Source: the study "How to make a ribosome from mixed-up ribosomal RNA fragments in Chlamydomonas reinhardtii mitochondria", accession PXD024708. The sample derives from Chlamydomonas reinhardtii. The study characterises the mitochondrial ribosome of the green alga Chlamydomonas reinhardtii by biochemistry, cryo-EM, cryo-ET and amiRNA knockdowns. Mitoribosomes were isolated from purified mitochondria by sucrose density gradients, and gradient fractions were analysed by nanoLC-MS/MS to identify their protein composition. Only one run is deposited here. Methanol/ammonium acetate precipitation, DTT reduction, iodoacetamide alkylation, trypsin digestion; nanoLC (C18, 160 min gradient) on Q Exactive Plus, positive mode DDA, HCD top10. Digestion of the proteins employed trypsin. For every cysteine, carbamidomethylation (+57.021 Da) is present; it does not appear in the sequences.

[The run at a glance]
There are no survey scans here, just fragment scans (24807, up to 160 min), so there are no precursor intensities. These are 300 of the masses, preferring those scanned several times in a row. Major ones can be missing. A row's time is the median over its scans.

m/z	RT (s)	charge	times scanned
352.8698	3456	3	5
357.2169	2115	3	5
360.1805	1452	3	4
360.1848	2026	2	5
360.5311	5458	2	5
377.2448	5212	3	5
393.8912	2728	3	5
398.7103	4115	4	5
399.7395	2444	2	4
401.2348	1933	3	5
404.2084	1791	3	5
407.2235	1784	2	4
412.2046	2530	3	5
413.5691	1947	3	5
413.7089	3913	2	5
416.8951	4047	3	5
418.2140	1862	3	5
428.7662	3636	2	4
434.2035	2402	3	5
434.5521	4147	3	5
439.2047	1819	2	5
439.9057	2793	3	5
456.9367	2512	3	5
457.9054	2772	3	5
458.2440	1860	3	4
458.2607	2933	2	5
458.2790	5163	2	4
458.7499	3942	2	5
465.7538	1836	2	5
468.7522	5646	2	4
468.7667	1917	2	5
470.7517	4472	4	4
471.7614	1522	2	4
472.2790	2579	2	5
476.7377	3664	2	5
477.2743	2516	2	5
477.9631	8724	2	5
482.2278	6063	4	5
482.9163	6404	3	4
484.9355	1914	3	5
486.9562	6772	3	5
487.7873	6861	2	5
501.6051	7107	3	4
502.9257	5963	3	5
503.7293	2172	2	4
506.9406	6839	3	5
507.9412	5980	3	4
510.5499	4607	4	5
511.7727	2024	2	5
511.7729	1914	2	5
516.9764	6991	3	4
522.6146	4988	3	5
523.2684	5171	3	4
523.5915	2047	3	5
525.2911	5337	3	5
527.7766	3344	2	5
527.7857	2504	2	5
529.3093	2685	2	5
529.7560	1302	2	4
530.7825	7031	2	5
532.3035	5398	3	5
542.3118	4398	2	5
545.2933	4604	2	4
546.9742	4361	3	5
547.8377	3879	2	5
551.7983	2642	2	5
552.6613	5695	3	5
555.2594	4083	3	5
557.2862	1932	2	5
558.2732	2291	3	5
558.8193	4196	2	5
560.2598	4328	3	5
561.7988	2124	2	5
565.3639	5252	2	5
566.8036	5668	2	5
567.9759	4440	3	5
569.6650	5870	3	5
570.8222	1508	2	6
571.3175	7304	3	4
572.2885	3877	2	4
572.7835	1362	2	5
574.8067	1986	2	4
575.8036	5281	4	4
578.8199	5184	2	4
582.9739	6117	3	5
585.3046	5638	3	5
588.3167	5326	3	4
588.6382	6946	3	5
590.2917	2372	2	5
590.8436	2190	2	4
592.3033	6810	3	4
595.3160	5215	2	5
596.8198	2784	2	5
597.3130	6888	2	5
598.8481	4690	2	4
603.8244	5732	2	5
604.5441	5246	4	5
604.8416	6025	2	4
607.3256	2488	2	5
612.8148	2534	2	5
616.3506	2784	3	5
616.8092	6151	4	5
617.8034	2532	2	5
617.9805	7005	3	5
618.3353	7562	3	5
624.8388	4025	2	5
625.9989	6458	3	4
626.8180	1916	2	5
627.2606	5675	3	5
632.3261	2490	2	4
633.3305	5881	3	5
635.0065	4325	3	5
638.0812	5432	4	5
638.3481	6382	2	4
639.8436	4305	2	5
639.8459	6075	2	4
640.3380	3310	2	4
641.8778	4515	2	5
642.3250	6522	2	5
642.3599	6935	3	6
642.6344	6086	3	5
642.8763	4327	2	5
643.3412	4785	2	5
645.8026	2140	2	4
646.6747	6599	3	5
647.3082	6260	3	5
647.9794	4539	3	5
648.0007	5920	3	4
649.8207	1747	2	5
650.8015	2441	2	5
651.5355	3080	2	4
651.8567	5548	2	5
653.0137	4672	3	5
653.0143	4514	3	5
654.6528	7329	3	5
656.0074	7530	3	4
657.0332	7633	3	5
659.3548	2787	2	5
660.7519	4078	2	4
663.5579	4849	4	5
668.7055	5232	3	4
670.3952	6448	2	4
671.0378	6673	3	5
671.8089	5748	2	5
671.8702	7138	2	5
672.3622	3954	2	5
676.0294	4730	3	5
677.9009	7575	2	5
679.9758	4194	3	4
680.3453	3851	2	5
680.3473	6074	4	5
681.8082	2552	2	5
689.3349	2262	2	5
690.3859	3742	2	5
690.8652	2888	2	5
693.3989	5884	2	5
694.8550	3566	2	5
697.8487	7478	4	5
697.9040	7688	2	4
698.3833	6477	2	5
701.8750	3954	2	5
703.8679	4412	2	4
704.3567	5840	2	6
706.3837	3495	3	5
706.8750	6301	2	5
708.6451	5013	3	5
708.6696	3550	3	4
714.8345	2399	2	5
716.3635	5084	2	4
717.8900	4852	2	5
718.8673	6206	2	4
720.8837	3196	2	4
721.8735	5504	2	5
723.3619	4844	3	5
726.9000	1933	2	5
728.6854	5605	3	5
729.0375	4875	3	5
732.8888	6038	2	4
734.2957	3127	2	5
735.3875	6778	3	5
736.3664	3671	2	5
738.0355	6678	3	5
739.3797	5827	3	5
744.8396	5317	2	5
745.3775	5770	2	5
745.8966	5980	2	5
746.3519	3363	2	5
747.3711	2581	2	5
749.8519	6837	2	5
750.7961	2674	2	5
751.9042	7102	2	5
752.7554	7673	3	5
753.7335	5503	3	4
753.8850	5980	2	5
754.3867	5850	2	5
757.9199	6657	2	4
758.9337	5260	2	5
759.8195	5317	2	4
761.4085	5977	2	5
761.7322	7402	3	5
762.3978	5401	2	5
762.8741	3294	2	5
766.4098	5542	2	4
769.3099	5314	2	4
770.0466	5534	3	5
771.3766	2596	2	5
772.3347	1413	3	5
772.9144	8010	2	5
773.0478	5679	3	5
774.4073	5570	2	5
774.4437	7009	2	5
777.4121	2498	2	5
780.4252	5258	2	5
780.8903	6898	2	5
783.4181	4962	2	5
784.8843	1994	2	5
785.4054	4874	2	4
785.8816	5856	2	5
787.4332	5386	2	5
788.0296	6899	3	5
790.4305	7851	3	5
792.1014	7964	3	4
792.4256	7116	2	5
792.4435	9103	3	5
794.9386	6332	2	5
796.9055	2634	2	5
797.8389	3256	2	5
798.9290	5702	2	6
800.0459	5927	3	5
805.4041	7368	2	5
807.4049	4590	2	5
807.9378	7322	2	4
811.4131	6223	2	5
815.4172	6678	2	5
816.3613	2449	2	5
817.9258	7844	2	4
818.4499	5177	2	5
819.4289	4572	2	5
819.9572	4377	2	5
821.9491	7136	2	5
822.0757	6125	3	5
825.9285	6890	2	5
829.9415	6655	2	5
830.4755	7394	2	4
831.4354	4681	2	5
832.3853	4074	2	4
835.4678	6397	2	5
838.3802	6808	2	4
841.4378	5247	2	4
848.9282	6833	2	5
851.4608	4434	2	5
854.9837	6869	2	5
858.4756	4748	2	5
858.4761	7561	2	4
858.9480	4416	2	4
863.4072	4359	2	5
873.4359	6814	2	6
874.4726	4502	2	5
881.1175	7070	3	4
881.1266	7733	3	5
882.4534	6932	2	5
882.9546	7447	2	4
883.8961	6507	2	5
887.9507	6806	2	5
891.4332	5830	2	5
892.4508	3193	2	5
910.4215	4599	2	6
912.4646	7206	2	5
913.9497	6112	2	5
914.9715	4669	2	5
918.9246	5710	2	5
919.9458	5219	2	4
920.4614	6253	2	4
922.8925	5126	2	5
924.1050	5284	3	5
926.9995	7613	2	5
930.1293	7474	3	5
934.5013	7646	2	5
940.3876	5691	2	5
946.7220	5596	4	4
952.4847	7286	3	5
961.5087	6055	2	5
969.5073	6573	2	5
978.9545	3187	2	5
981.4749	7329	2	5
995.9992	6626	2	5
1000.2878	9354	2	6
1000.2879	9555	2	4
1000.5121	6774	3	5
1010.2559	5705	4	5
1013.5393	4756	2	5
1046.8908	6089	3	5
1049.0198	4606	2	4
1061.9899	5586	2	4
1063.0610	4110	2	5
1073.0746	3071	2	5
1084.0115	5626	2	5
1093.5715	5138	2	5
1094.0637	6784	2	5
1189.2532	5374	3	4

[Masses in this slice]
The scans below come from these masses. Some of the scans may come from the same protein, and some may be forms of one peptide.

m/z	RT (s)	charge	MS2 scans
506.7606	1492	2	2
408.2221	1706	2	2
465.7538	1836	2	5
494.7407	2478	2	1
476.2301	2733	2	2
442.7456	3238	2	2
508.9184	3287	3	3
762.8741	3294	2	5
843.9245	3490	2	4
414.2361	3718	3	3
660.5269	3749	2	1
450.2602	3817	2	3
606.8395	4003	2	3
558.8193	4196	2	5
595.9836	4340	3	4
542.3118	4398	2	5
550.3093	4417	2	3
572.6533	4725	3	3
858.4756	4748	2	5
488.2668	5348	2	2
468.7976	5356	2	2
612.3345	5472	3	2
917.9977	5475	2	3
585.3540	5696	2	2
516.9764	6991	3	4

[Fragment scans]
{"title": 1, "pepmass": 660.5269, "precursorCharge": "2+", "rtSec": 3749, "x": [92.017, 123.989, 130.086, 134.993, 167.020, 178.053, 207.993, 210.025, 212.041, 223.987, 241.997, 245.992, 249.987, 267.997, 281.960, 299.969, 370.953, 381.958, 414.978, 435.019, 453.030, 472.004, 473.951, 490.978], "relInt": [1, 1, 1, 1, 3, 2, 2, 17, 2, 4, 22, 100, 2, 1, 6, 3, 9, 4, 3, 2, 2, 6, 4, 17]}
Top hit: unassigned

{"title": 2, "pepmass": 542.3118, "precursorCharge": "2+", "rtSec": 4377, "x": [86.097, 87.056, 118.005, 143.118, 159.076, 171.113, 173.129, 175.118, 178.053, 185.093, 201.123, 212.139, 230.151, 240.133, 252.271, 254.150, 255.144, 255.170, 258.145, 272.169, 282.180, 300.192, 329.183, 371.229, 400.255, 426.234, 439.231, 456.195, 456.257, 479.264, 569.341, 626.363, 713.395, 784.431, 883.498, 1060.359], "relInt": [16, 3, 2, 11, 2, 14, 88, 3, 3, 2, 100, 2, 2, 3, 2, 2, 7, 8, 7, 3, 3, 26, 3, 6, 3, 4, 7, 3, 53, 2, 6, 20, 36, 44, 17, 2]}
Top hit: SLVASGIPSPR
Confidence: secure, 99%
From: Uncharacterized protein (CHLRE_03g179901v5, A0A2K3DXQ3)
Identified fragments:
  86.097 imm(L/I)
  143.118 int(VA-CO)
  159.076 int(AS)
  171.113 int(VA)
  173.129 a2
  175.118 y1
  185.093 int(PS)
  201.123 b2
  240.133 int(VAS-H2O)
  255.144 y2-NH3
  258.145 int(VAS)
  272.169 y2
  282.180 b3-H2O
  300.192 b3
  329.183 int(ASGI)
  371.229 b4
  439.231 y4-NH3
  456.257 y4
  569.341 y5
  626.363 y6
  713.395 y7
  784.431 y8
  883.498 y9

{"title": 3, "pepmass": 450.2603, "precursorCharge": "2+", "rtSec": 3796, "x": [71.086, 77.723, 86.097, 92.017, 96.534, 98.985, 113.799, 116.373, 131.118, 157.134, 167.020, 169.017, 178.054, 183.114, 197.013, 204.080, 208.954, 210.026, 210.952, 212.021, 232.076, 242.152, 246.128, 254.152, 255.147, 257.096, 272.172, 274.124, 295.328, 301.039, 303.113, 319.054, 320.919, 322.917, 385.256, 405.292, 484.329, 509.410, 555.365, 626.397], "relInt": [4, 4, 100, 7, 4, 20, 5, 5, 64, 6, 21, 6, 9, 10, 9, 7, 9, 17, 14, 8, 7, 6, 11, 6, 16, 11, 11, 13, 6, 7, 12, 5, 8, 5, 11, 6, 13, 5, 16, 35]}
Top hit: LCAAVLPR
Confidence: secure, 99%
From: Uncharacterized protein (CHLRE_03g179901v5, A0A2K3DXQ3)
Identified fragments:
  86.097 imm(L/I)
  204.080 int(CA-CO)
  232.076 int(CA)
  242.152 int(AAV)
  246.128 a2
  255.147 y2-NH3
  272.172 y2
  274.124 b2
  303.113 int(CAA)
  385.256 y3
  484.329 y4
  555.365 y5
  626.397 y6

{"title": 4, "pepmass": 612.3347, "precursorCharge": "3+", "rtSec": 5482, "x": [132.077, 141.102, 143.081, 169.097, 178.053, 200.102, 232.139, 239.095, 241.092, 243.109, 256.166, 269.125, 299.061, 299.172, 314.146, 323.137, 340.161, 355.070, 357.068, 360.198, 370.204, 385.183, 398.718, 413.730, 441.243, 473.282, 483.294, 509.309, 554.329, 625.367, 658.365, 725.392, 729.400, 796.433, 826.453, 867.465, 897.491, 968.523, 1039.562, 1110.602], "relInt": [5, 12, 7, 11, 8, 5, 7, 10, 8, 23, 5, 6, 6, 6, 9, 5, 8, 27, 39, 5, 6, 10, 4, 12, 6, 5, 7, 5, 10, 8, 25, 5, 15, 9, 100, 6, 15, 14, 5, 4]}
Top hit: GGQAAGAVLAAAAPAGQLQGR
Confidence: secure, 99%
From: Uncharacterized protein (CHLRE_03g179901v5, A0A2K3DXQ3)
Identified fragments:
  141.102 int(AP-CO)
  143.081 int(AA)
  169.097 int(AP)
  200.102 int(QA)
  232.139 y2
  243.109 b3
  256.166 int(LAA)
  299.172 int(GQL)
  314.146 b4
  360.198 y3
  385.183 b5
  413.730 y8^2
  473.282 y4
  658.365 y6
  725.392 b9
  729.400 y7
  796.433 b10
  826.453 y8
  867.465 b11
  897.491 y9
  968.523 y10
  1039.562 y11
  1110.602 y12

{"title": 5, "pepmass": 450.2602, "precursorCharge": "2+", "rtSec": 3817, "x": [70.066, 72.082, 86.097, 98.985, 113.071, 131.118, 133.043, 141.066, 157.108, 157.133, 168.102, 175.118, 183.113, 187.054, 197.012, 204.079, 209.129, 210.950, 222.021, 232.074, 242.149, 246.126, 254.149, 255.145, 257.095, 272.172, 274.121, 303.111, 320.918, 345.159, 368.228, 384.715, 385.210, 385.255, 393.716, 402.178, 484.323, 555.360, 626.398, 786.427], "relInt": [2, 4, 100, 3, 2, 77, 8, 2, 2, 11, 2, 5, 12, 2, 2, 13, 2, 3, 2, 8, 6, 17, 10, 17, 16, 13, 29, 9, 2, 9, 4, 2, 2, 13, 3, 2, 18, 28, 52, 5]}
The same precursor as scan 3 and at about the same time. The peaks in common include that scan's b2, y2, y3, y4, y5 and y6.
Top hit: LCAAVLPR
Confidence: secure, 99%
From: Uncharacterized protein (CHLRE_03g179901v5, A0A2K3DXQ3)
Identified fragments:
  70.066 imm(P)
  72.082 imm(V)
  86.097 imm(L/I)
  133.043 imm(C(cam))
  157.108 y1-H2O
  175.118 y1
  204.079 int(CA-CO)
  232.074 int(CA)
  242.149 int(AAV)
  246.126 a2
  255.145 y2-NH3
  272.172 y2
  274.121 b2
  303.111 int(CAA)
  345.159 b3
  368.228 y3-NH3
  385.255 y3
  393.716 y7^2
  402.178 int(CAAV)
  484.323 y4
  555.360 y5
  626.398 y6
  786.427 y7

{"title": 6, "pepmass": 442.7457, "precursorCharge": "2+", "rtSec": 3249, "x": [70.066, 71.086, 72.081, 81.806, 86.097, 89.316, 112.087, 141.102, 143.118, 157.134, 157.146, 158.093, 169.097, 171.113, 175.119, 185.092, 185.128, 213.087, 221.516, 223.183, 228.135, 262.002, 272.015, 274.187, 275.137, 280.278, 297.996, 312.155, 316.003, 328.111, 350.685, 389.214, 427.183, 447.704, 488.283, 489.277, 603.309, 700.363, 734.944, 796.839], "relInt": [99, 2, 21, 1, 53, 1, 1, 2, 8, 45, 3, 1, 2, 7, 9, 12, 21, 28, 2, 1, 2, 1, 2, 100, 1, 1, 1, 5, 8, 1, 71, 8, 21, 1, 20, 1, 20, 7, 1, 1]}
Top hit: LAPDVDVR
Confidence: secure, 99%
From: Uncharacterized protein (CHLRE_03g179901v5, A0A2K3DXQ3)
Identified fragments:
  70.066 imm(P)
  72.081 imm(V)
  86.097 imm(L/I)
  112.087 imm(R-NH3)
  141.102 int(AP-CO)
  157.134 a2
  158.093 y1-NH3
  169.097 int(AP)
  175.119 y1
  185.092 int(PD-CO)
  185.128 b2
  213.087 int(PD)
  274.187 y2
  312.155 int(PDV)
  350.685 y6^2
  389.214 y3
  427.183 int(PDVD)
  488.283 y4
  603.309 y5
  700.363 y6

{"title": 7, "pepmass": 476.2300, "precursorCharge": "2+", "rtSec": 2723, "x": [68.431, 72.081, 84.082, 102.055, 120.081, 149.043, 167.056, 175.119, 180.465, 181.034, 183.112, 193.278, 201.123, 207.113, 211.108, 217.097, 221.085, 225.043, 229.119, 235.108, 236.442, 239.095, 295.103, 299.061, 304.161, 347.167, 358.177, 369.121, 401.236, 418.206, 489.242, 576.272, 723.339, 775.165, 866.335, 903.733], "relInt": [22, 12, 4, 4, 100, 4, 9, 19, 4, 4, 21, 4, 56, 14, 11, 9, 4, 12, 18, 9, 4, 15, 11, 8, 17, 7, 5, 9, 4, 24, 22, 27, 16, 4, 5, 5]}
Top hit: EVFSAAGDR
Confidence: secure, 99%
From: Uncharacterized protein (CHLRE_06g303850v5, A0A2K3DR53)
Identified fragments:
  72.081 imm(V)
  102.055 a1
  120.081 imm(F)
  175.119 y1
  201.123 a2
  207.113 int(FS-CO)
  211.108 b2-H2O
  217.097 int(FS-H2O)
  229.119 b2
  235.108 int(FS)
  347.167 y3
  358.177 b3-H2O
  418.206 y4
  489.242 y5
  576.272 y6
  723.339 y7

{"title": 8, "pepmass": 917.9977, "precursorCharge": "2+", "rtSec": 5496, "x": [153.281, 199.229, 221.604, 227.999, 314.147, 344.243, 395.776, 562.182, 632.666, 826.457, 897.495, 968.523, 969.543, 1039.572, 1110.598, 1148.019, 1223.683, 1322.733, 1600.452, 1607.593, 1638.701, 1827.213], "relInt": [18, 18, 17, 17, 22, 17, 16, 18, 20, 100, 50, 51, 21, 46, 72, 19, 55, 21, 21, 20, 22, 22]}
The same neutral mass as scan 4, in a different charge state and at about the same time. The peaks in common include that scan's b4, y8, y9, y10, y11 and y12.
Top hit: GGQAAGAVLAAAAPAGQLQGR
Confidence: probable, 90%
From: Uncharacterized protein (CHLRE_03g179901v5, A0A2K3DXQ3)
Identified fragments:
  314.147 b4
  826.457 y8
  897.495 y9
  968.523 y10
  1039.572 y11
  1110.598 y12
  1223.683 y13
  1322.733 y14

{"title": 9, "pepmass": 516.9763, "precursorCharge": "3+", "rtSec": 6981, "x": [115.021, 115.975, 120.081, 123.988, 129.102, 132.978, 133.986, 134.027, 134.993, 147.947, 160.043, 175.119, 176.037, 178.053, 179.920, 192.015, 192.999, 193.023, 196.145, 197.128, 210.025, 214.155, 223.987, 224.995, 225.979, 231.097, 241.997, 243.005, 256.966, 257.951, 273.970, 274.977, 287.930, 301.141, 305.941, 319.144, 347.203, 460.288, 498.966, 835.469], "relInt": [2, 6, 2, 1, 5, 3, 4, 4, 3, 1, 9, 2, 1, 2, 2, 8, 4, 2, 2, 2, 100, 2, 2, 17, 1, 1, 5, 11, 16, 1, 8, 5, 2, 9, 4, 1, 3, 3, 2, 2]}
Top hit: not identified

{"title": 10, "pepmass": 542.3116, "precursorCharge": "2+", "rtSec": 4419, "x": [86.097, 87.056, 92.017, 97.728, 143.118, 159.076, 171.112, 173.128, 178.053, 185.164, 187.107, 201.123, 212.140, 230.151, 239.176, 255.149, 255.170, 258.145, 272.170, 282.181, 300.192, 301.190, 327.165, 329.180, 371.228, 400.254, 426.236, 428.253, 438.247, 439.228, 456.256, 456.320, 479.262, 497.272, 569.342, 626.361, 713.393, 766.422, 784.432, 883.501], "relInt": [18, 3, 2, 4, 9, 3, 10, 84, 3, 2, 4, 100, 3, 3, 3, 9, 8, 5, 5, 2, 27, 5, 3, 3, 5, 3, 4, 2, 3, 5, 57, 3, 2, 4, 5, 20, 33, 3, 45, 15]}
Same precursor as scan 2. Shared peaks include scan 2's b4, y2, y4, y5, y6, y7, y8 and y9.
Top hit: SLVASGIPSPR
Confidence: secure, 99%
From: Uncharacterized protein (CHLRE_03g179901v5, A0A2K3DXQ3)
Identified fragments:
  86.097 imm(L/I)
  143.118 int(VA-CO)
  159.076 int(AS)
  171.112 int(VA)
  173.128 a2
  201.123 b2
  258.145 int(VAS)
  272.170 y2
  282.181 b3-H2O
  300.192 b3
  329.180 int(ASGI)
  371.228 b4
  438.247 y4-H2O
  439.228 y4-NH3
  456.256 y4
  497.272 b6-H2O
  569.342 y5
  626.361 y6
  713.393 y7
  766.422 y8-H2O
  784.432 y8
  883.501 y9

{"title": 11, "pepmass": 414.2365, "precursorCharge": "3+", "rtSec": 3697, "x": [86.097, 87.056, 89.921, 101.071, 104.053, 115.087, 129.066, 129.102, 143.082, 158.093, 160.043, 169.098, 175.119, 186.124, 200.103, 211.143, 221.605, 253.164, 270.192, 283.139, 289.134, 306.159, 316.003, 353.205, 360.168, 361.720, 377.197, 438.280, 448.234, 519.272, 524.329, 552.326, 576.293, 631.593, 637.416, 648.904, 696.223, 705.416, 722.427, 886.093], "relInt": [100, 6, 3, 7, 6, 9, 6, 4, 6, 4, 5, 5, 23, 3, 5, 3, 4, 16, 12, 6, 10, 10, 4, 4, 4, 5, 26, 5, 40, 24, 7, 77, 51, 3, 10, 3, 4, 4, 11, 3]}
Top hit: LRPANIGAAAMR
Confidence: secure, 99%
From: Uncharacterized protein (CHLRE_03g179901v5, A0A2K3DXQ3)
Identified fragments:
  86.097 imm(L/I)
  87.056 imm(N)
  101.071 int(GA-CO)
  104.053 imm(M)
  115.087 int(AA-CO)
  129.066 int(GA)
  143.082 int(AA)
  158.093 y1-NH3
  169.098 int(PA)
  175.119 y1
  200.103 int(GAA)
  253.164 b2-NH3
  270.192 b2
  283.139 int(PAN)
  289.134 y2-NH3
  306.159 y2
  353.205 b7-NH3^2
  360.168 y3-NH3
  361.720 b7^2
  377.197 y3
  438.280 b4
  448.234 y4
  519.272 y5
  524.329 a5
  552.326 b5
  576.293 y6
  722.427 b7

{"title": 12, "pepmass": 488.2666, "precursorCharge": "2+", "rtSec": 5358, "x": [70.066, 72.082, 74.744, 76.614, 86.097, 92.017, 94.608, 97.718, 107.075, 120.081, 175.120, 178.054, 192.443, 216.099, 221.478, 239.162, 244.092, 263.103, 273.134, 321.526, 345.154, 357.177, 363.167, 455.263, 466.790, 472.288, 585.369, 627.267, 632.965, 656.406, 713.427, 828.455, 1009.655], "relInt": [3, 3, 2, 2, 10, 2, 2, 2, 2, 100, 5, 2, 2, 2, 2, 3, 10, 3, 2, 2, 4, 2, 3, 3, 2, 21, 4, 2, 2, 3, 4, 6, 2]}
Top hit: DFTPIINR
Confidence: uncertain, 60%
From: Uncharacterized protein (CHLRE_09g393543v5, A8J091), if the peptide is right
Identified fragments:
  70.066 imm(P)
  86.097 imm(L/I)
  120.081 imm(F)
  175.120 y1
  263.103 b2
  713.427 y6

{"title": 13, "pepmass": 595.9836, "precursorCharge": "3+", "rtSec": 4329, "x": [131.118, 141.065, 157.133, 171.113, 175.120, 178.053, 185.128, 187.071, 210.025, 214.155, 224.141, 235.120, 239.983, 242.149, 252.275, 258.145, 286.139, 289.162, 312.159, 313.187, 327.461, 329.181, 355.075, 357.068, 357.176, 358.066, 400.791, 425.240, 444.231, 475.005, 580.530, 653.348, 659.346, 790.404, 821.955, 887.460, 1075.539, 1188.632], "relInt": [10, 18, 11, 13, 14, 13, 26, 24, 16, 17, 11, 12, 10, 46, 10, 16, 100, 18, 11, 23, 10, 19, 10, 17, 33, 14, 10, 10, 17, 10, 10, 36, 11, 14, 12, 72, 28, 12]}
Top hit: ADVALQLSTPHGGHINR
Confidence: secure, 99%
From: Uncharacterized protein (CHLRE_03g179901v5, A0A2K3DXQ3)
Identified fragments:
  157.133 int(AL-CO)
  171.113 int(VA)
  175.120 y1
  185.128 int(AL)
  187.071 b2
  214.155 int(LQ-CO)
  235.120 int(PH)
  242.149 int(LQ)
  258.145 a3
  286.139 b3
  289.162 y2
  313.187 int(ALQ)
  329.181 a4
  357.176 b4
  444.231 y8^2
  653.348 y6
  790.404 y7
  887.460 y8
  1075.539 y10
  1188.632 y11

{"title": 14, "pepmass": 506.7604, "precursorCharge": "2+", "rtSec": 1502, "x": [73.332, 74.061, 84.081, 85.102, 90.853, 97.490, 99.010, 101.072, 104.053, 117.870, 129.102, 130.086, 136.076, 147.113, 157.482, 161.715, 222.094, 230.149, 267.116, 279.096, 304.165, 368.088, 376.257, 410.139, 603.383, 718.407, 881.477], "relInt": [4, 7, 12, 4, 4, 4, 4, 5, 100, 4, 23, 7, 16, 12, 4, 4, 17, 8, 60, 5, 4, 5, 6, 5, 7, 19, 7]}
Top hit: MYDVQTKK
Confidence: secure, 99%
From: Large ribosomal subunit protein uL23c (CHLRE_06g282500v5, A8J239)
Identified fragments:
  74.061 imm(T)
  84.081 imm(K-NH3)
  101.072 imm(Q)
  104.053 imm(M)
  129.102 y1-H2O
  130.086 y1-NH3
  136.076 imm(Y)
  147.113 y1
  230.149 int(TK)
  267.116 a2
  279.096 int(YD)
  376.257 y3
  410.139 b3
  603.383 y5
  718.407 y6
  881.477 y7

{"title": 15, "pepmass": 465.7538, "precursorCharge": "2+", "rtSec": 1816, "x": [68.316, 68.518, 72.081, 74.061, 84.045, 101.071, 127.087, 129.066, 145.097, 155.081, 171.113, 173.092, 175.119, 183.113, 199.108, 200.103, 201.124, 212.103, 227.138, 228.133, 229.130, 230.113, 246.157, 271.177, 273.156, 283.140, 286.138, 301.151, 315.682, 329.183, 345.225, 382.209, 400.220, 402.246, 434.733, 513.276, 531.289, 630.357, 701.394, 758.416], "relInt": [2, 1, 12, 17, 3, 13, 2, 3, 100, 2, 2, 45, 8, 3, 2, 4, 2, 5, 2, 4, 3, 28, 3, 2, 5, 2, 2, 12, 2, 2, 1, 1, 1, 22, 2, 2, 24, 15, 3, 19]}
Top hit: TAGAVEGVAR
Confidence: secure, 99%
From: Uncharacterized protein (CHLRE_03g179901v5, A0A2K3DXQ3)
Identified fragments:
  72.081 imm(V)
  74.061 a1
  84.045 imm(E-H2O)
  101.071 int(AG-CO)
  129.066 int(AG)
  145.097 a2
  155.081 b2-H2O
  171.113 int(AV)
  173.092 b2
  175.119 y1
  200.103 int(AGA)
  212.103 b3-H2O
  228.133 int(GAV)
  229.130 y2-NH3
  230.113 b3
  246.157 y2
  273.156 a4
  283.140 b4-H2O
  286.138 int(VEG)
  301.151 b4
  315.682 y6^2
  345.225 y3
  382.209 b5-H2O
  400.220 b5
  402.246 y4
  513.276 y5-H2O
  531.289 y5
  630.357 y6
  701.394 y7
  758.416 y8

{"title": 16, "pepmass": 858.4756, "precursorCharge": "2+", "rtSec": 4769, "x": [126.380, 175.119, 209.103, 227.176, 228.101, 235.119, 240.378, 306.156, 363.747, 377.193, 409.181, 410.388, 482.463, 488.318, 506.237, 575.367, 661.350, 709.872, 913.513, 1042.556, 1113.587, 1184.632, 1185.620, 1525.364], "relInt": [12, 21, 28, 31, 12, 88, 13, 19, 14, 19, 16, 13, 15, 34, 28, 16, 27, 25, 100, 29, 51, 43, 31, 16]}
Top hit: LLAPHAAEPAAADTLVR
Confidence: secure, 99%
From: Uncharacterized protein (CHLRE_03g179901v5, A0A2K3DXQ3)
Identified fragments:
  175.119 y1
  209.103 int(HA)
  227.176 b2
  235.119 int(PH)
  306.156 int(APH)
  377.193 int(APHA)
  409.181 int(HAAE)
  488.318 y4
  506.237 int(PHAAE)
  661.350 y13^2
  709.872 y14^2
  913.513 y9
  1042.556 b11
  1113.587 b12
  1184.632 y12

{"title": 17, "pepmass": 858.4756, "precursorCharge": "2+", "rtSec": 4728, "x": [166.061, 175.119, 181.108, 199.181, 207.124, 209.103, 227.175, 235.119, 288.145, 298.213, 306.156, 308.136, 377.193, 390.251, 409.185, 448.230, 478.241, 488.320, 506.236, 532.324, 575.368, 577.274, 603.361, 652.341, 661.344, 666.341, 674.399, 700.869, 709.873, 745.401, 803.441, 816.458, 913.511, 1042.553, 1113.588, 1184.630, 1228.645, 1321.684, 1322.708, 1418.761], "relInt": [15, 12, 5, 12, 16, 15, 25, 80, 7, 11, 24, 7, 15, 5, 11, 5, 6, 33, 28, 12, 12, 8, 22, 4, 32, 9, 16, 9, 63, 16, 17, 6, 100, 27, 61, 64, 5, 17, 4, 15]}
The same precursor as scan 16. The peaks in common include that scan's b2, y1, y4, y9, y12, y13^2 and y14^2.
Top hit: LLAPHAAEPAAADTLVR
Confidence: secure, 99%
From: Uncharacterized protein (CHLRE_03g179901v5, A0A2K3DXQ3)
Identified fragments:
  175.119 y1
  181.108 int(HA-CO)
  199.181 a2
  207.124 int(PH-CO)
  209.103 int(HA)
  227.175 b2
  235.119 int(PH)
  298.213 b3
  306.156 int(APH)
  377.193 int(APHA)
  409.185 int(HAAE)
  488.320 y4
  506.236 int(PHAAE)
  532.324 b5
  575.368 a6
  603.361 b6
  652.341 y13-H2O^2
  661.344 y13^2
  674.399 b7
  700.869 y14-H2O^2
  709.873 y14^2
  803.441 b8
  816.458 y8
  913.511 y9
  1184.630 y12
  1321.684 y13

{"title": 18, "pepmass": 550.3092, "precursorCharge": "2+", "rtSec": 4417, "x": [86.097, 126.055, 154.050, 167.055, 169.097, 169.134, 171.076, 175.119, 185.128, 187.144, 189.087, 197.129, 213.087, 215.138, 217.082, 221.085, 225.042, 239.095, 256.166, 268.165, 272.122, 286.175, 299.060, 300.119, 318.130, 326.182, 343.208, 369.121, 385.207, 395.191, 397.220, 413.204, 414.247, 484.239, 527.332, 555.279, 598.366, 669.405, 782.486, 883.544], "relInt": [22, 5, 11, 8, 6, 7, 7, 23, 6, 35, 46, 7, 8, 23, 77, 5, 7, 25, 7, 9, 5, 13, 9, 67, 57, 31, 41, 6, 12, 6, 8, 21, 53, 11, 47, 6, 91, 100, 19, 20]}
Top hit: SETLAALAPAR
Confidence: secure, 99%
From: Uncharacterized protein (CHLRE_03g179901v5, A0A2K3DXQ3)
Identified fragments:
  86.097 imm(L/I)
  169.097 int(AP)
  175.119 y1
  185.128 int(LA)
  187.144 int(TL-CO)
  189.087 a2
  197.129 int(TL-H2O)
  215.138 int(TL)
  217.082 b2
  256.166 int(LAA)
  268.165 int(TLA-H2O)
  286.175 int(TLA)
  300.119 b3-H2O
  318.130 b3
  326.182 y3-NH3
  343.208 y3
  397.220 y4-NH3
  413.204 b4-H2O
  414.247 y4
  484.239 b5-H2O
  527.332 y5
  555.279 b6-H2O
  598.366 y6
  669.405 y7
  782.486 y8
  883.544 y9

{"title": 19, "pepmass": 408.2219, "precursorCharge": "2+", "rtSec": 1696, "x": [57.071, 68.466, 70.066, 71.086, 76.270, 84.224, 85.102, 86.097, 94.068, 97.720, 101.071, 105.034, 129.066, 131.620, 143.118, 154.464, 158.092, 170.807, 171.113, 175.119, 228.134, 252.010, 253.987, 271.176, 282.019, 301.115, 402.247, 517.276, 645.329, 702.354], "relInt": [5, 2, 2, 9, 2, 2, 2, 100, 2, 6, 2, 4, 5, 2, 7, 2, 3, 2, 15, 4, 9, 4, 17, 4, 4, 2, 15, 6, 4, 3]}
Top hit: LGGADGVAR
Confidence: secure, 99%
From: Uncharacterized protein (CHLRE_06g303850v5, A0A2K3DR53)
Identified fragments:
  86.097 imm(L/I)
  101.071 int(GA-CO)
  129.066 int(GA)
  143.118 a2
  158.092 y1-NH3
  171.113 b2
  175.119 y1
  228.134 b3
  301.115 int(GGAD)
  402.247 y4
  517.276 y5
  645.329 y7
  702.354 y8

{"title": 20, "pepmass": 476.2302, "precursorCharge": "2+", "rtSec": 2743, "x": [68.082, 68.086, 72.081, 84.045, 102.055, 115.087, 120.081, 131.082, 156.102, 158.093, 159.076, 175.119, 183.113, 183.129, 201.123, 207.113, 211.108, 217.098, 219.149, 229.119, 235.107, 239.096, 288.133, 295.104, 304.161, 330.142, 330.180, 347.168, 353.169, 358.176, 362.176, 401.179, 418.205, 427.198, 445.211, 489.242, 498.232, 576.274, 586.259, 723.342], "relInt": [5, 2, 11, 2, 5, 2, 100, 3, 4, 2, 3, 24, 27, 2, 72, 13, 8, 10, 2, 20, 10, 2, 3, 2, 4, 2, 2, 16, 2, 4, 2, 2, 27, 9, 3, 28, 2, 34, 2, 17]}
Same precursor as scan 7 and at about the same time. Shared peaks include that scan's b2, y1, y3, y4, y5, y6 and y7.
Top hit: EVFSAAGDR
Confidence: secure, 99%
From: Uncharacterized protein (CHLRE_06g303850v5, A0A2K3DR53)
Identified fragments:
  72.081 imm(V)
  84.045 imm(E-H2O)
  102.055 a1
  120.081 imm(F)
  131.082 int(SA-CO)
  158.093 y1-NH3
  159.076 int(SA)
  175.119 y1
  201.123 a2
  207.113 int(FS-CO)
  211.108 b2-H2O
  217.098 int(FS-H2O)
  229.119 b2
  235.107 int(FS)
  330.142 y3-NH3
  347.168 y3
  353.169 y7-H2O^2
  358.176 b3-H2O
  362.176 y7^2
  401.179 y4-NH3
  418.205 y4
  445.211 b4-H2O
  489.242 y5
  576.274 y6
  723.342 y7

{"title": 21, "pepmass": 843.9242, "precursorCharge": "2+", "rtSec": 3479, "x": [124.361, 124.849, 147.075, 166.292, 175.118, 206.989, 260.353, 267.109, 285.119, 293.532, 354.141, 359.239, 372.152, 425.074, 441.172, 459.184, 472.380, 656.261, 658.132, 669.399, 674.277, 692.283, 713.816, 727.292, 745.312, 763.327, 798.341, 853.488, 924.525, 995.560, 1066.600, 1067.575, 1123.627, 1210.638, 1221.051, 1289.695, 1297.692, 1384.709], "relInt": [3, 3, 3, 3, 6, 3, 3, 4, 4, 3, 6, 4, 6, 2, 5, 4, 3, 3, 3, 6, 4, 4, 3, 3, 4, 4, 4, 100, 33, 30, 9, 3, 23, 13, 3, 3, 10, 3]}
Top hit: AGSSSSSGAAAPSPAAAALR
Confidence: secure, 99%
From: Uncharacterized protein (CHLRE_03g211409v5, A0A2K3DZV7)
Identified fragments:
  175.118 y1
  285.119 b4-H2O
  359.239 y3
  372.152 b5-H2O
  459.184 b6-H2O
  669.399 y7
  674.277 b9-H2O
  692.283 b9
  745.312 b10-H2O
  763.327 b10
  853.488 y9
  924.525 y10
  995.560 y11
  1066.600 y12
  1123.627 y13
  1210.638 y14
  1297.692 y15
  1384.709 y16

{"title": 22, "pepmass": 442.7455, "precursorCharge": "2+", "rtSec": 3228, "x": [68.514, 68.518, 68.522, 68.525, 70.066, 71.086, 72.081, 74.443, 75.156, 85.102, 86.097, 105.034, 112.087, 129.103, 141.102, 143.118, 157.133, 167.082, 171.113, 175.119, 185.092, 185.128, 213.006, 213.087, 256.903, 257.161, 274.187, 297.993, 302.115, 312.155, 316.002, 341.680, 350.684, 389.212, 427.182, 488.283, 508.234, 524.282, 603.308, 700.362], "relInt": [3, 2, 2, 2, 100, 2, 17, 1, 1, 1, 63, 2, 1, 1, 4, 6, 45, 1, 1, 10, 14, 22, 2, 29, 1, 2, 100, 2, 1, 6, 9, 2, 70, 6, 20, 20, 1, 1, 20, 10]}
Same precursor as scan 6 and at about the same time. The peaks in common include scan 6's b2, y1, y2, y3, y4, y5, y6 and y6^2.
Top hit: LAPDVDVR
Confidence: secure, 99%
From: Uncharacterized protein (CHLRE_03g179901v5, A0A2K3DXQ3)
Identified fragments:
  70.066 imm(P)
  72.081 imm(V)
  86.097 imm(L/I)
  112.087 imm(R-NH3)
  157.133 a2
  175.119 y1
  185.092 int(PD-CO)
  185.128 b2
  213.087 int(PD)
  257.161 y2-NH3
  274.187 y2
  312.155 int(PDV)
  341.680 y6-H2O^2
  350.684 y6^2
  389.212 y3
  427.182 int(PDVD)
  488.283 y4
  603.308 y5
  700.362 y6

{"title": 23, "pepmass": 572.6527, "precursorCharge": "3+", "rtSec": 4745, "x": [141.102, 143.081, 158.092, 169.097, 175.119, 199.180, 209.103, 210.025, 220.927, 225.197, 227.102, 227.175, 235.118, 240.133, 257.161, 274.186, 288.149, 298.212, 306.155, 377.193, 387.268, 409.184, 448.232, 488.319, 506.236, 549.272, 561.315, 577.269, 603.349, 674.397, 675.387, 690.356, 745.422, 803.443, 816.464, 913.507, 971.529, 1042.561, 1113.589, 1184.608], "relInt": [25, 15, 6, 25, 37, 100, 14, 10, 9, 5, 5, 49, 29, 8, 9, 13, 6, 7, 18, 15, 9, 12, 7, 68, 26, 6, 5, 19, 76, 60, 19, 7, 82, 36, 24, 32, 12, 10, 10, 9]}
The same neutral mass as scan 16, in a different charge state and at about the same time. Shared peaks include that scan's b2, b11, b12, y1, y4, y9 and y12.
Top hit: LLAPHAAEPAAADTLVR
Confidence: secure, 99%
From: Uncharacterized protein (CHLRE_03g179901v5, A0A2K3DXQ3)
Identified fragments:
  141.102 int(AP-CO)
  143.081 int(AA)
  158.092 y1-NH3
  169.097 int(AP)
  175.119 y1
  199.180 a2
  209.103 int(HA)
  227.102 int(EP)
  227.175 b2
  235.118 int(PH)
  240.133 int(PAA)
  257.161 y2-NH3
  274.186 y2
  298.212 b3
  306.155 int(APH)
  377.193 int(APHA)
  387.268 y3
  409.184 int(HAAE)
  488.319 y4
  506.236 int(PHAAE)
  603.349 y5
  674.397 b7
  745.422 y7
  803.443 b8
  816.464 y8
  913.507 y9
  971.529 b10
  1042.561 b11
  1113.589 b12
  1184.608 y12

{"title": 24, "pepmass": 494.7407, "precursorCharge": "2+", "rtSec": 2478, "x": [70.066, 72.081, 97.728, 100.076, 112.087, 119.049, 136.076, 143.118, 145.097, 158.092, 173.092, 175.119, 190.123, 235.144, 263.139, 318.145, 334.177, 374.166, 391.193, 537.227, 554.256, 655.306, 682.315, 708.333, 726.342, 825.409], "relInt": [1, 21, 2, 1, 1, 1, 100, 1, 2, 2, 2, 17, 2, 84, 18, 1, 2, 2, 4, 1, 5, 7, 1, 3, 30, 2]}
Top hit: YVATYTDR
Confidence: secure, 99%
From: Uncharacterized protein (CHLRE_03g179901v5, A0A2K3DXQ3)
Identified fragments:
  72.081 imm(V)
  112.087 imm(R-NH3)
  136.076 imm(Y)
  145.097 int(AT-CO)
  158.092 y1-NH3
  173.092 int(AT)
  175.119 y1
  235.144 a2
  263.139 b2
  334.177 b3
  374.166 y3-NH3
  391.193 y3
  537.227 y4-NH3
  554.256 y4
  655.306 y5
  708.333 y6-H2O
  726.342 y6
  825.409 y7

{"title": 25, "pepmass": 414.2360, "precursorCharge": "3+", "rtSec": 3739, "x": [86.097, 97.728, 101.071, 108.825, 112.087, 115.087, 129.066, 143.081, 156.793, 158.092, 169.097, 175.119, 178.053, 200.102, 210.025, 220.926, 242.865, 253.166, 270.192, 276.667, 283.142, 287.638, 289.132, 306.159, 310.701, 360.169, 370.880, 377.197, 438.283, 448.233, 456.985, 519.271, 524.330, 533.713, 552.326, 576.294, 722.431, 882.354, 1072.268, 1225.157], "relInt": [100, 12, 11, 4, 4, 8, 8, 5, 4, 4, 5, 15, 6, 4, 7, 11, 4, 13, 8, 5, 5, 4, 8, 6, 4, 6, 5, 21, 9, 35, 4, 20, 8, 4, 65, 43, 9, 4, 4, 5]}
The same precursor as scan 11. Shared peaks include scan 11's b5, b7, y1, y2, y3, y4, y5 and y6.
Top hit: LRPANIGAAAMR
Confidence: secure, 99%
From: Uncharacterized protein (CHLRE_03g179901v5, A0A2K3DXQ3)
Identified fragments:
  86.097 imm(L/I)
  101.071 int(GA-CO)
  112.087 imm(R-NH3)
  115.087 int(AA-CO)
  129.066 int(GA)
  143.081 int(AA)
  158.092 y1-NH3
  169.097 int(PA)
  175.119 y1
  200.102 int(GAA)
  253.166 b2-NH3
  270.192 b2
  276.667 b5^2
  283.142 int(PAN)
  289.132 y2-NH3
  306.159 y2
  360.169 y3-NH3
  377.197 y3
  438.283 b4
  448.233 y4
  519.271 y5
  524.330 a5
  552.326 b5
  576.294 y6
  722.431 b7

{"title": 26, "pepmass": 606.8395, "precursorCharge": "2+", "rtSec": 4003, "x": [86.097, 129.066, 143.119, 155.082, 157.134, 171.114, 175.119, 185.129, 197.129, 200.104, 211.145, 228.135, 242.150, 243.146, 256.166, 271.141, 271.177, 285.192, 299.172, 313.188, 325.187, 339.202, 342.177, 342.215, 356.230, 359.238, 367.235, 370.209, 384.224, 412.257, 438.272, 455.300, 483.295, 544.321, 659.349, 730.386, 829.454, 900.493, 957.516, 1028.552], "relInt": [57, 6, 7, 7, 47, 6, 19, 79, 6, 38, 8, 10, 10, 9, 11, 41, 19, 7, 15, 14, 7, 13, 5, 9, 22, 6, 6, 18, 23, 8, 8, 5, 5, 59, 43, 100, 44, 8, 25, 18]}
Top hit: LAAGAVADGGAALR
Confidence: secure, 99%
From: Uncharacterized protein (CHLRE_03g179901v5, A0A2K3DXQ3)
Identified fragments:
  86.097 imm(L/I)
  129.066 int(AG)
  143.119 int(AV-CO)
  157.134 a2
  171.114 int(AV)
  175.119 y1
  185.129 b2
  200.104 int(AAG)
  228.135 int(GAV)
  242.150 int(AVA)
  256.166 b3
  271.141 int(AAGA)
  271.177 y2-NH3
  285.192 a4
  299.172 int(AGAV)
  313.188 b4
  342.215 y3-NH3
  356.230 a5
  359.238 y3
  384.224 b5
  455.300 a6
  483.295 b6
  544.321 y6
  659.349 y7
  730.386 y8
  829.454 y9
  900.493 y10
  957.516 y11
  1028.552 y12

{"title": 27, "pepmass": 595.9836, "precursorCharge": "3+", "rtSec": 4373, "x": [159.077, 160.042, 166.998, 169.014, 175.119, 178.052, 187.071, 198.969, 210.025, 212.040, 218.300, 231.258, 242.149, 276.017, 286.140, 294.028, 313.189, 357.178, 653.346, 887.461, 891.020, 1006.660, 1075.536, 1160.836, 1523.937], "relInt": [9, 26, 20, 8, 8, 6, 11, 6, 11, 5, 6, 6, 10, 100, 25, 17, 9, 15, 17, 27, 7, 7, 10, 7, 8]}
Same precursor as scan 13. The peaks in common include that scan's b2, b3, b4, y1, y6, y8 and y10.
Top hit: ADVALQLSTPHGGHINR
Confidence: probable, 90%
From: Uncharacterized protein (CHLRE_03g179901v5, A0A2K3DXQ3)
Identified fragments:
  159.077 a2
  175.119 y1
  187.071 b2
  286.140 b3
  313.189 int(ALQ)
  357.178 b4
  653.346 y6
  887.461 y8
  1075.536 y10

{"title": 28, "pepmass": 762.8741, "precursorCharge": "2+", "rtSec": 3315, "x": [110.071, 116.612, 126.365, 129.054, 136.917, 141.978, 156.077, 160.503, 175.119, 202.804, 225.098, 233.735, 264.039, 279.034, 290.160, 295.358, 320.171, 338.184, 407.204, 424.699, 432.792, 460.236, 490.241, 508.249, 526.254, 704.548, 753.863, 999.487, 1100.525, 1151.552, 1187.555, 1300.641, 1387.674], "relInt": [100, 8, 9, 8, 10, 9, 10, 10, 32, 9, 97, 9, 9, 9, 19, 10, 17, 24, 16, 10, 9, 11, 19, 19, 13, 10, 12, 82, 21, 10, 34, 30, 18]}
Top hit: HSLSTPEGAAAAAADR
Confidence: probable, 90%
From: Uncharacterized protein (CHLRE_06g303850v5, A0A2K3DR53)
Identified fragments:
  110.071 imm(H)
  175.119 y1
  225.098 b2
  320.171 b3-H2O
  338.184 b3
  407.204 b4-H2O
  508.249 b5-H2O
  526.254 b5
  753.863 parent-H2O^2
  999.487 y11
  1100.525 y12
  1187.555 y13
  1300.641 y14
  1387.674 y15

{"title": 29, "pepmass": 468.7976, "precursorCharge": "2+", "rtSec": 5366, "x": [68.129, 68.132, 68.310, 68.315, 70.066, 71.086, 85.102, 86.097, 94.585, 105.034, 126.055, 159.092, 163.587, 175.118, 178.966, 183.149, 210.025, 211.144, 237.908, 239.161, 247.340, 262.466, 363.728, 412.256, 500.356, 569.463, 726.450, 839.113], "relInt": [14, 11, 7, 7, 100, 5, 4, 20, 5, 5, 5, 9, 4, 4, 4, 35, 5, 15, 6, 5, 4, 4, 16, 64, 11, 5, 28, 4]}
Top hit: LPPELVLR
Confidence: favoured, 65%
From: Uncharacterized protein (CHLRE_03g179901v5, A0A2K3DXQ3), if the peptide is right
Identified fragments:
  70.066 imm(P)
  86.097 imm(L/I)
  175.118 y1
  183.149 a2
  211.144 b2
  363.728 y6^2
  412.256 y7^2
  500.356 y4
  726.450 y6

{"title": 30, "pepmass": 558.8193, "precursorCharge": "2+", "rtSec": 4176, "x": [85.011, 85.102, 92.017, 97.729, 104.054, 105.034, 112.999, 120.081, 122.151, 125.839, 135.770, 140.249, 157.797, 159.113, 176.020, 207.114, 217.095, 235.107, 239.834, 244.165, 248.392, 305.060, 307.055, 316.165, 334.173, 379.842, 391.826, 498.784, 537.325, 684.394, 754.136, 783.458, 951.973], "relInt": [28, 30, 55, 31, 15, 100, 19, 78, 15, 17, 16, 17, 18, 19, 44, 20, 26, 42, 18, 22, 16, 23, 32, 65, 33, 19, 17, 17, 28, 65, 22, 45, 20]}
Top hit: FSVVFHRPK
Confidence: secure, 99%
From: Large ribosomal subunit protein uL23c (CHLRE_06g282500v5, A8J239)
Identified fragments:
  120.081 imm(F)
  207.114 a2
  217.095 b2-H2O
  235.107 b2
  244.165 y2
  316.165 b3-H2O
  334.173 b3
  537.325 y4
  684.394 y5
  783.458 y6

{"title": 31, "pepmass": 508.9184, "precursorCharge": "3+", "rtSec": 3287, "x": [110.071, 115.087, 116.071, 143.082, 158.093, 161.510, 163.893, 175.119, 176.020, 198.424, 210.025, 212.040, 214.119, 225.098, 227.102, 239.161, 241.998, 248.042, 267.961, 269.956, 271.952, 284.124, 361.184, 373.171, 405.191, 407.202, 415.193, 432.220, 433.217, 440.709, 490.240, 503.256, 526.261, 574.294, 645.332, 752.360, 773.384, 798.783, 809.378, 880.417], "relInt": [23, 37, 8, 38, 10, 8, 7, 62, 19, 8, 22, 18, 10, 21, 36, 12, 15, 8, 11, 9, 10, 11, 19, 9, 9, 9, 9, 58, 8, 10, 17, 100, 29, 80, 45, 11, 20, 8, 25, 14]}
Same neutral mass as scan 28, at another charge and at about the same time. Shared peaks include that scan's b2, b5 and y1.
Top hit: HSLSTPEGAAAAAADR
Confidence: secure, 99%
From: Uncharacterized protein (CHLRE_06g303850v5, A0A2K3DR53)
Identified fragments:
  110.071 imm(H)
  115.087 int(AA-CO)
  143.082 int(AA)
  158.093 y1-NH3
  175.119 y1
  214.119 int(AAA)
  225.098 b2
  227.102 int(PE)
  284.124 int(PEG)
  361.184 y3
  405.191 b8^2
  407.202 b4-H2O
  415.193 y4-NH3
  432.220 y4
  440.709 b9^2
  503.256 y5
  526.261 b5
  574.294 y6
  645.332 y7
  752.360 b7
  773.384 y9
  809.378 b8
  880.417 b9

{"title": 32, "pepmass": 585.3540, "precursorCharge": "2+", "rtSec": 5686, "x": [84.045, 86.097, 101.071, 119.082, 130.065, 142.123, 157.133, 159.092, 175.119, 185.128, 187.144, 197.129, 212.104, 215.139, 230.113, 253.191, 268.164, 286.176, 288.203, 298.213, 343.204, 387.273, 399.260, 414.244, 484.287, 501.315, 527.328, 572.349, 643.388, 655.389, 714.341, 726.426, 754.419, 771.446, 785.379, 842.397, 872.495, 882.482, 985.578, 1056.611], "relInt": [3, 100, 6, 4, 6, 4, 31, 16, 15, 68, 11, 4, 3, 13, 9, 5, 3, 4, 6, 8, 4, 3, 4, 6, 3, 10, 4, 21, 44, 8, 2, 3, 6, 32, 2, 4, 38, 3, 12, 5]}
Top hit: LALTQAANVLR
Confidence: secure, 99%
From: Uncharacterized protein (CHLRE_03g179901v5, A0A2K3DXQ3)
Identified fragments:
  84.045 imm(Q-NH3)
  86.097 imm(L/I)
  101.071 imm(Q)
  157.133 a2
  175.119 y1
  185.128 b2
  187.144 int(LT-CO)
  197.129 int(LT-H2O)
  212.104 int(TQ-H2O)
  215.139 int(LT)
  230.113 int(TQ)
  268.164 int(ALT-H2O)
  286.176 int(ALT)
  288.203 y2
  298.213 b3
  387.273 y3
  399.260 b4
  484.287 y4-NH3
  501.315 y4
  572.349 y5
  643.388 y6
  754.419 y7-NH3
  771.446 y7
  872.495 y8
  985.578 y9
  1056.611 y10
Likely interfering peptide: RVEAEEAGWAGALAAPR, charge 3, m/z 585.30; its peaks: y4 414.244, y5 527.328, y7 655.389, b6 714.341, y8 726.426, b7 785.379, b8 842.397

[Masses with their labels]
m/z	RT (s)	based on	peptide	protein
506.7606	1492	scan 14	MYDVQTKK	Large ribosomal subunit protein uL23c (A8J239)
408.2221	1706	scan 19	LGGADGVAR	Uncharacterized protein (A0A2K3DR53)
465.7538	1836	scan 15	TAGAVEGVAR	Uncharacterized protein (A0A2K3DXQ3)
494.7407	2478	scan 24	YVATYTDR	Uncharacterized protein (A0A2K3DXQ3)
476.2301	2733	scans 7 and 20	EVFSAAGDR	Uncharacterized protein (A0A2K3DR53)
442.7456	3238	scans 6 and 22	LAPDVDVR	Uncharacterized protein (A0A2K3DXQ3)
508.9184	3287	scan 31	HSLSTPEGAAAAAADR	Uncharacterized protein (A0A2K3DR53)
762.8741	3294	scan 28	HSLSTPEGAAAAAADR	Uncharacterized protein (A0A2K3DR53)
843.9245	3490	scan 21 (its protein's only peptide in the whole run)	AGSSSSSGAAAPSPAAAALR	Uncharacterized protein (A0A2K3DZV7) (rests on one peptide)
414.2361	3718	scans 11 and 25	LRPANIGAAAMR	Uncharacterized protein (A0A2K3DXQ3)
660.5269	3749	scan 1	no label	-
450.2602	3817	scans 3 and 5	LCAAVLPR	Uncharacterized protein (A0A2K3DXQ3)
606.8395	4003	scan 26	LAAGAVADGGAALR	Uncharacterized protein (A0A2K3DXQ3)
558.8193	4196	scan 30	FSVVFHRPK	Large ribosomal subunit protein uL23c (A8J239)
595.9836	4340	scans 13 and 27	ADVALQLSTPHGGHINR	Uncharacterized protein (A0A2K3DXQ3)
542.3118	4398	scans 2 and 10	SLVASGIPSPR	Uncharacterized protein (A0A2K3DXQ3)
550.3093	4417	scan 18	SETLAALAPAR	Uncharacterized protein (A0A2K3DXQ3)
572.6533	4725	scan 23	LLAPHAAEPAAADTLVR	Uncharacterized protein (A0A2K3DXQ3)
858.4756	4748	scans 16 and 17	LLAPHAAEPAAADTLVR	Uncharacterized protein (A0A2K3DXQ3)
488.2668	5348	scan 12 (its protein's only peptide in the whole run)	DFTPIINR (uncertain)	Uncharacterized protein (A8J091), if the peptide is right (rests on one peptide)
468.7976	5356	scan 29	LPPELVLR (uncertain)	Uncharacterized protein (A0A2K3DXQ3), if the peptide is right
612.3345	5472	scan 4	GGQAAGAVLAAAAPAGQLQGR	Uncharacterized protein (A0A2K3DXQ3)
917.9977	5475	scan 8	GGQAAGAVLAAAAPAGQLQGR	Uncharacterized protein (A0A2K3DXQ3)
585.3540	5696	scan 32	LALTQAANVLR	Uncharacterized protein (A0A2K3DXQ3)
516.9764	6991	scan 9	no label	-

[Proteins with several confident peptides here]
- Scans 2, 3, 4, 5, 6, 8, 10, 11, 13, 15, 16, 17, 18, 22, 23, 24, 25, 26, 27 and 32: 12 peptides of Uncharacterized protein (CHLRE_03g179901v5, A0A2K3DXQ3). These scans cover residues 33-60, 82-93, 120-138, 155-176, 196-203, 266-276, 381-397 and 440-470 of its 530 residues. Scan 29 may belong here too.
- Scans 7, 19, 20, 28 and 31: 3 peptides of Uncharacterized protein (CHLRE_06g303850v5, A0A2K3DR53). These scans cover residues 337-345, 350-365 and 385-393 of its 455 residues.
- Scans 14 and 30: 2 peptides of Large ribosomal subunit protein uL23c (CHLRE_06g282500v5, A8J239). These scans cover residues 33-41 and 107-114 of its 147 residues.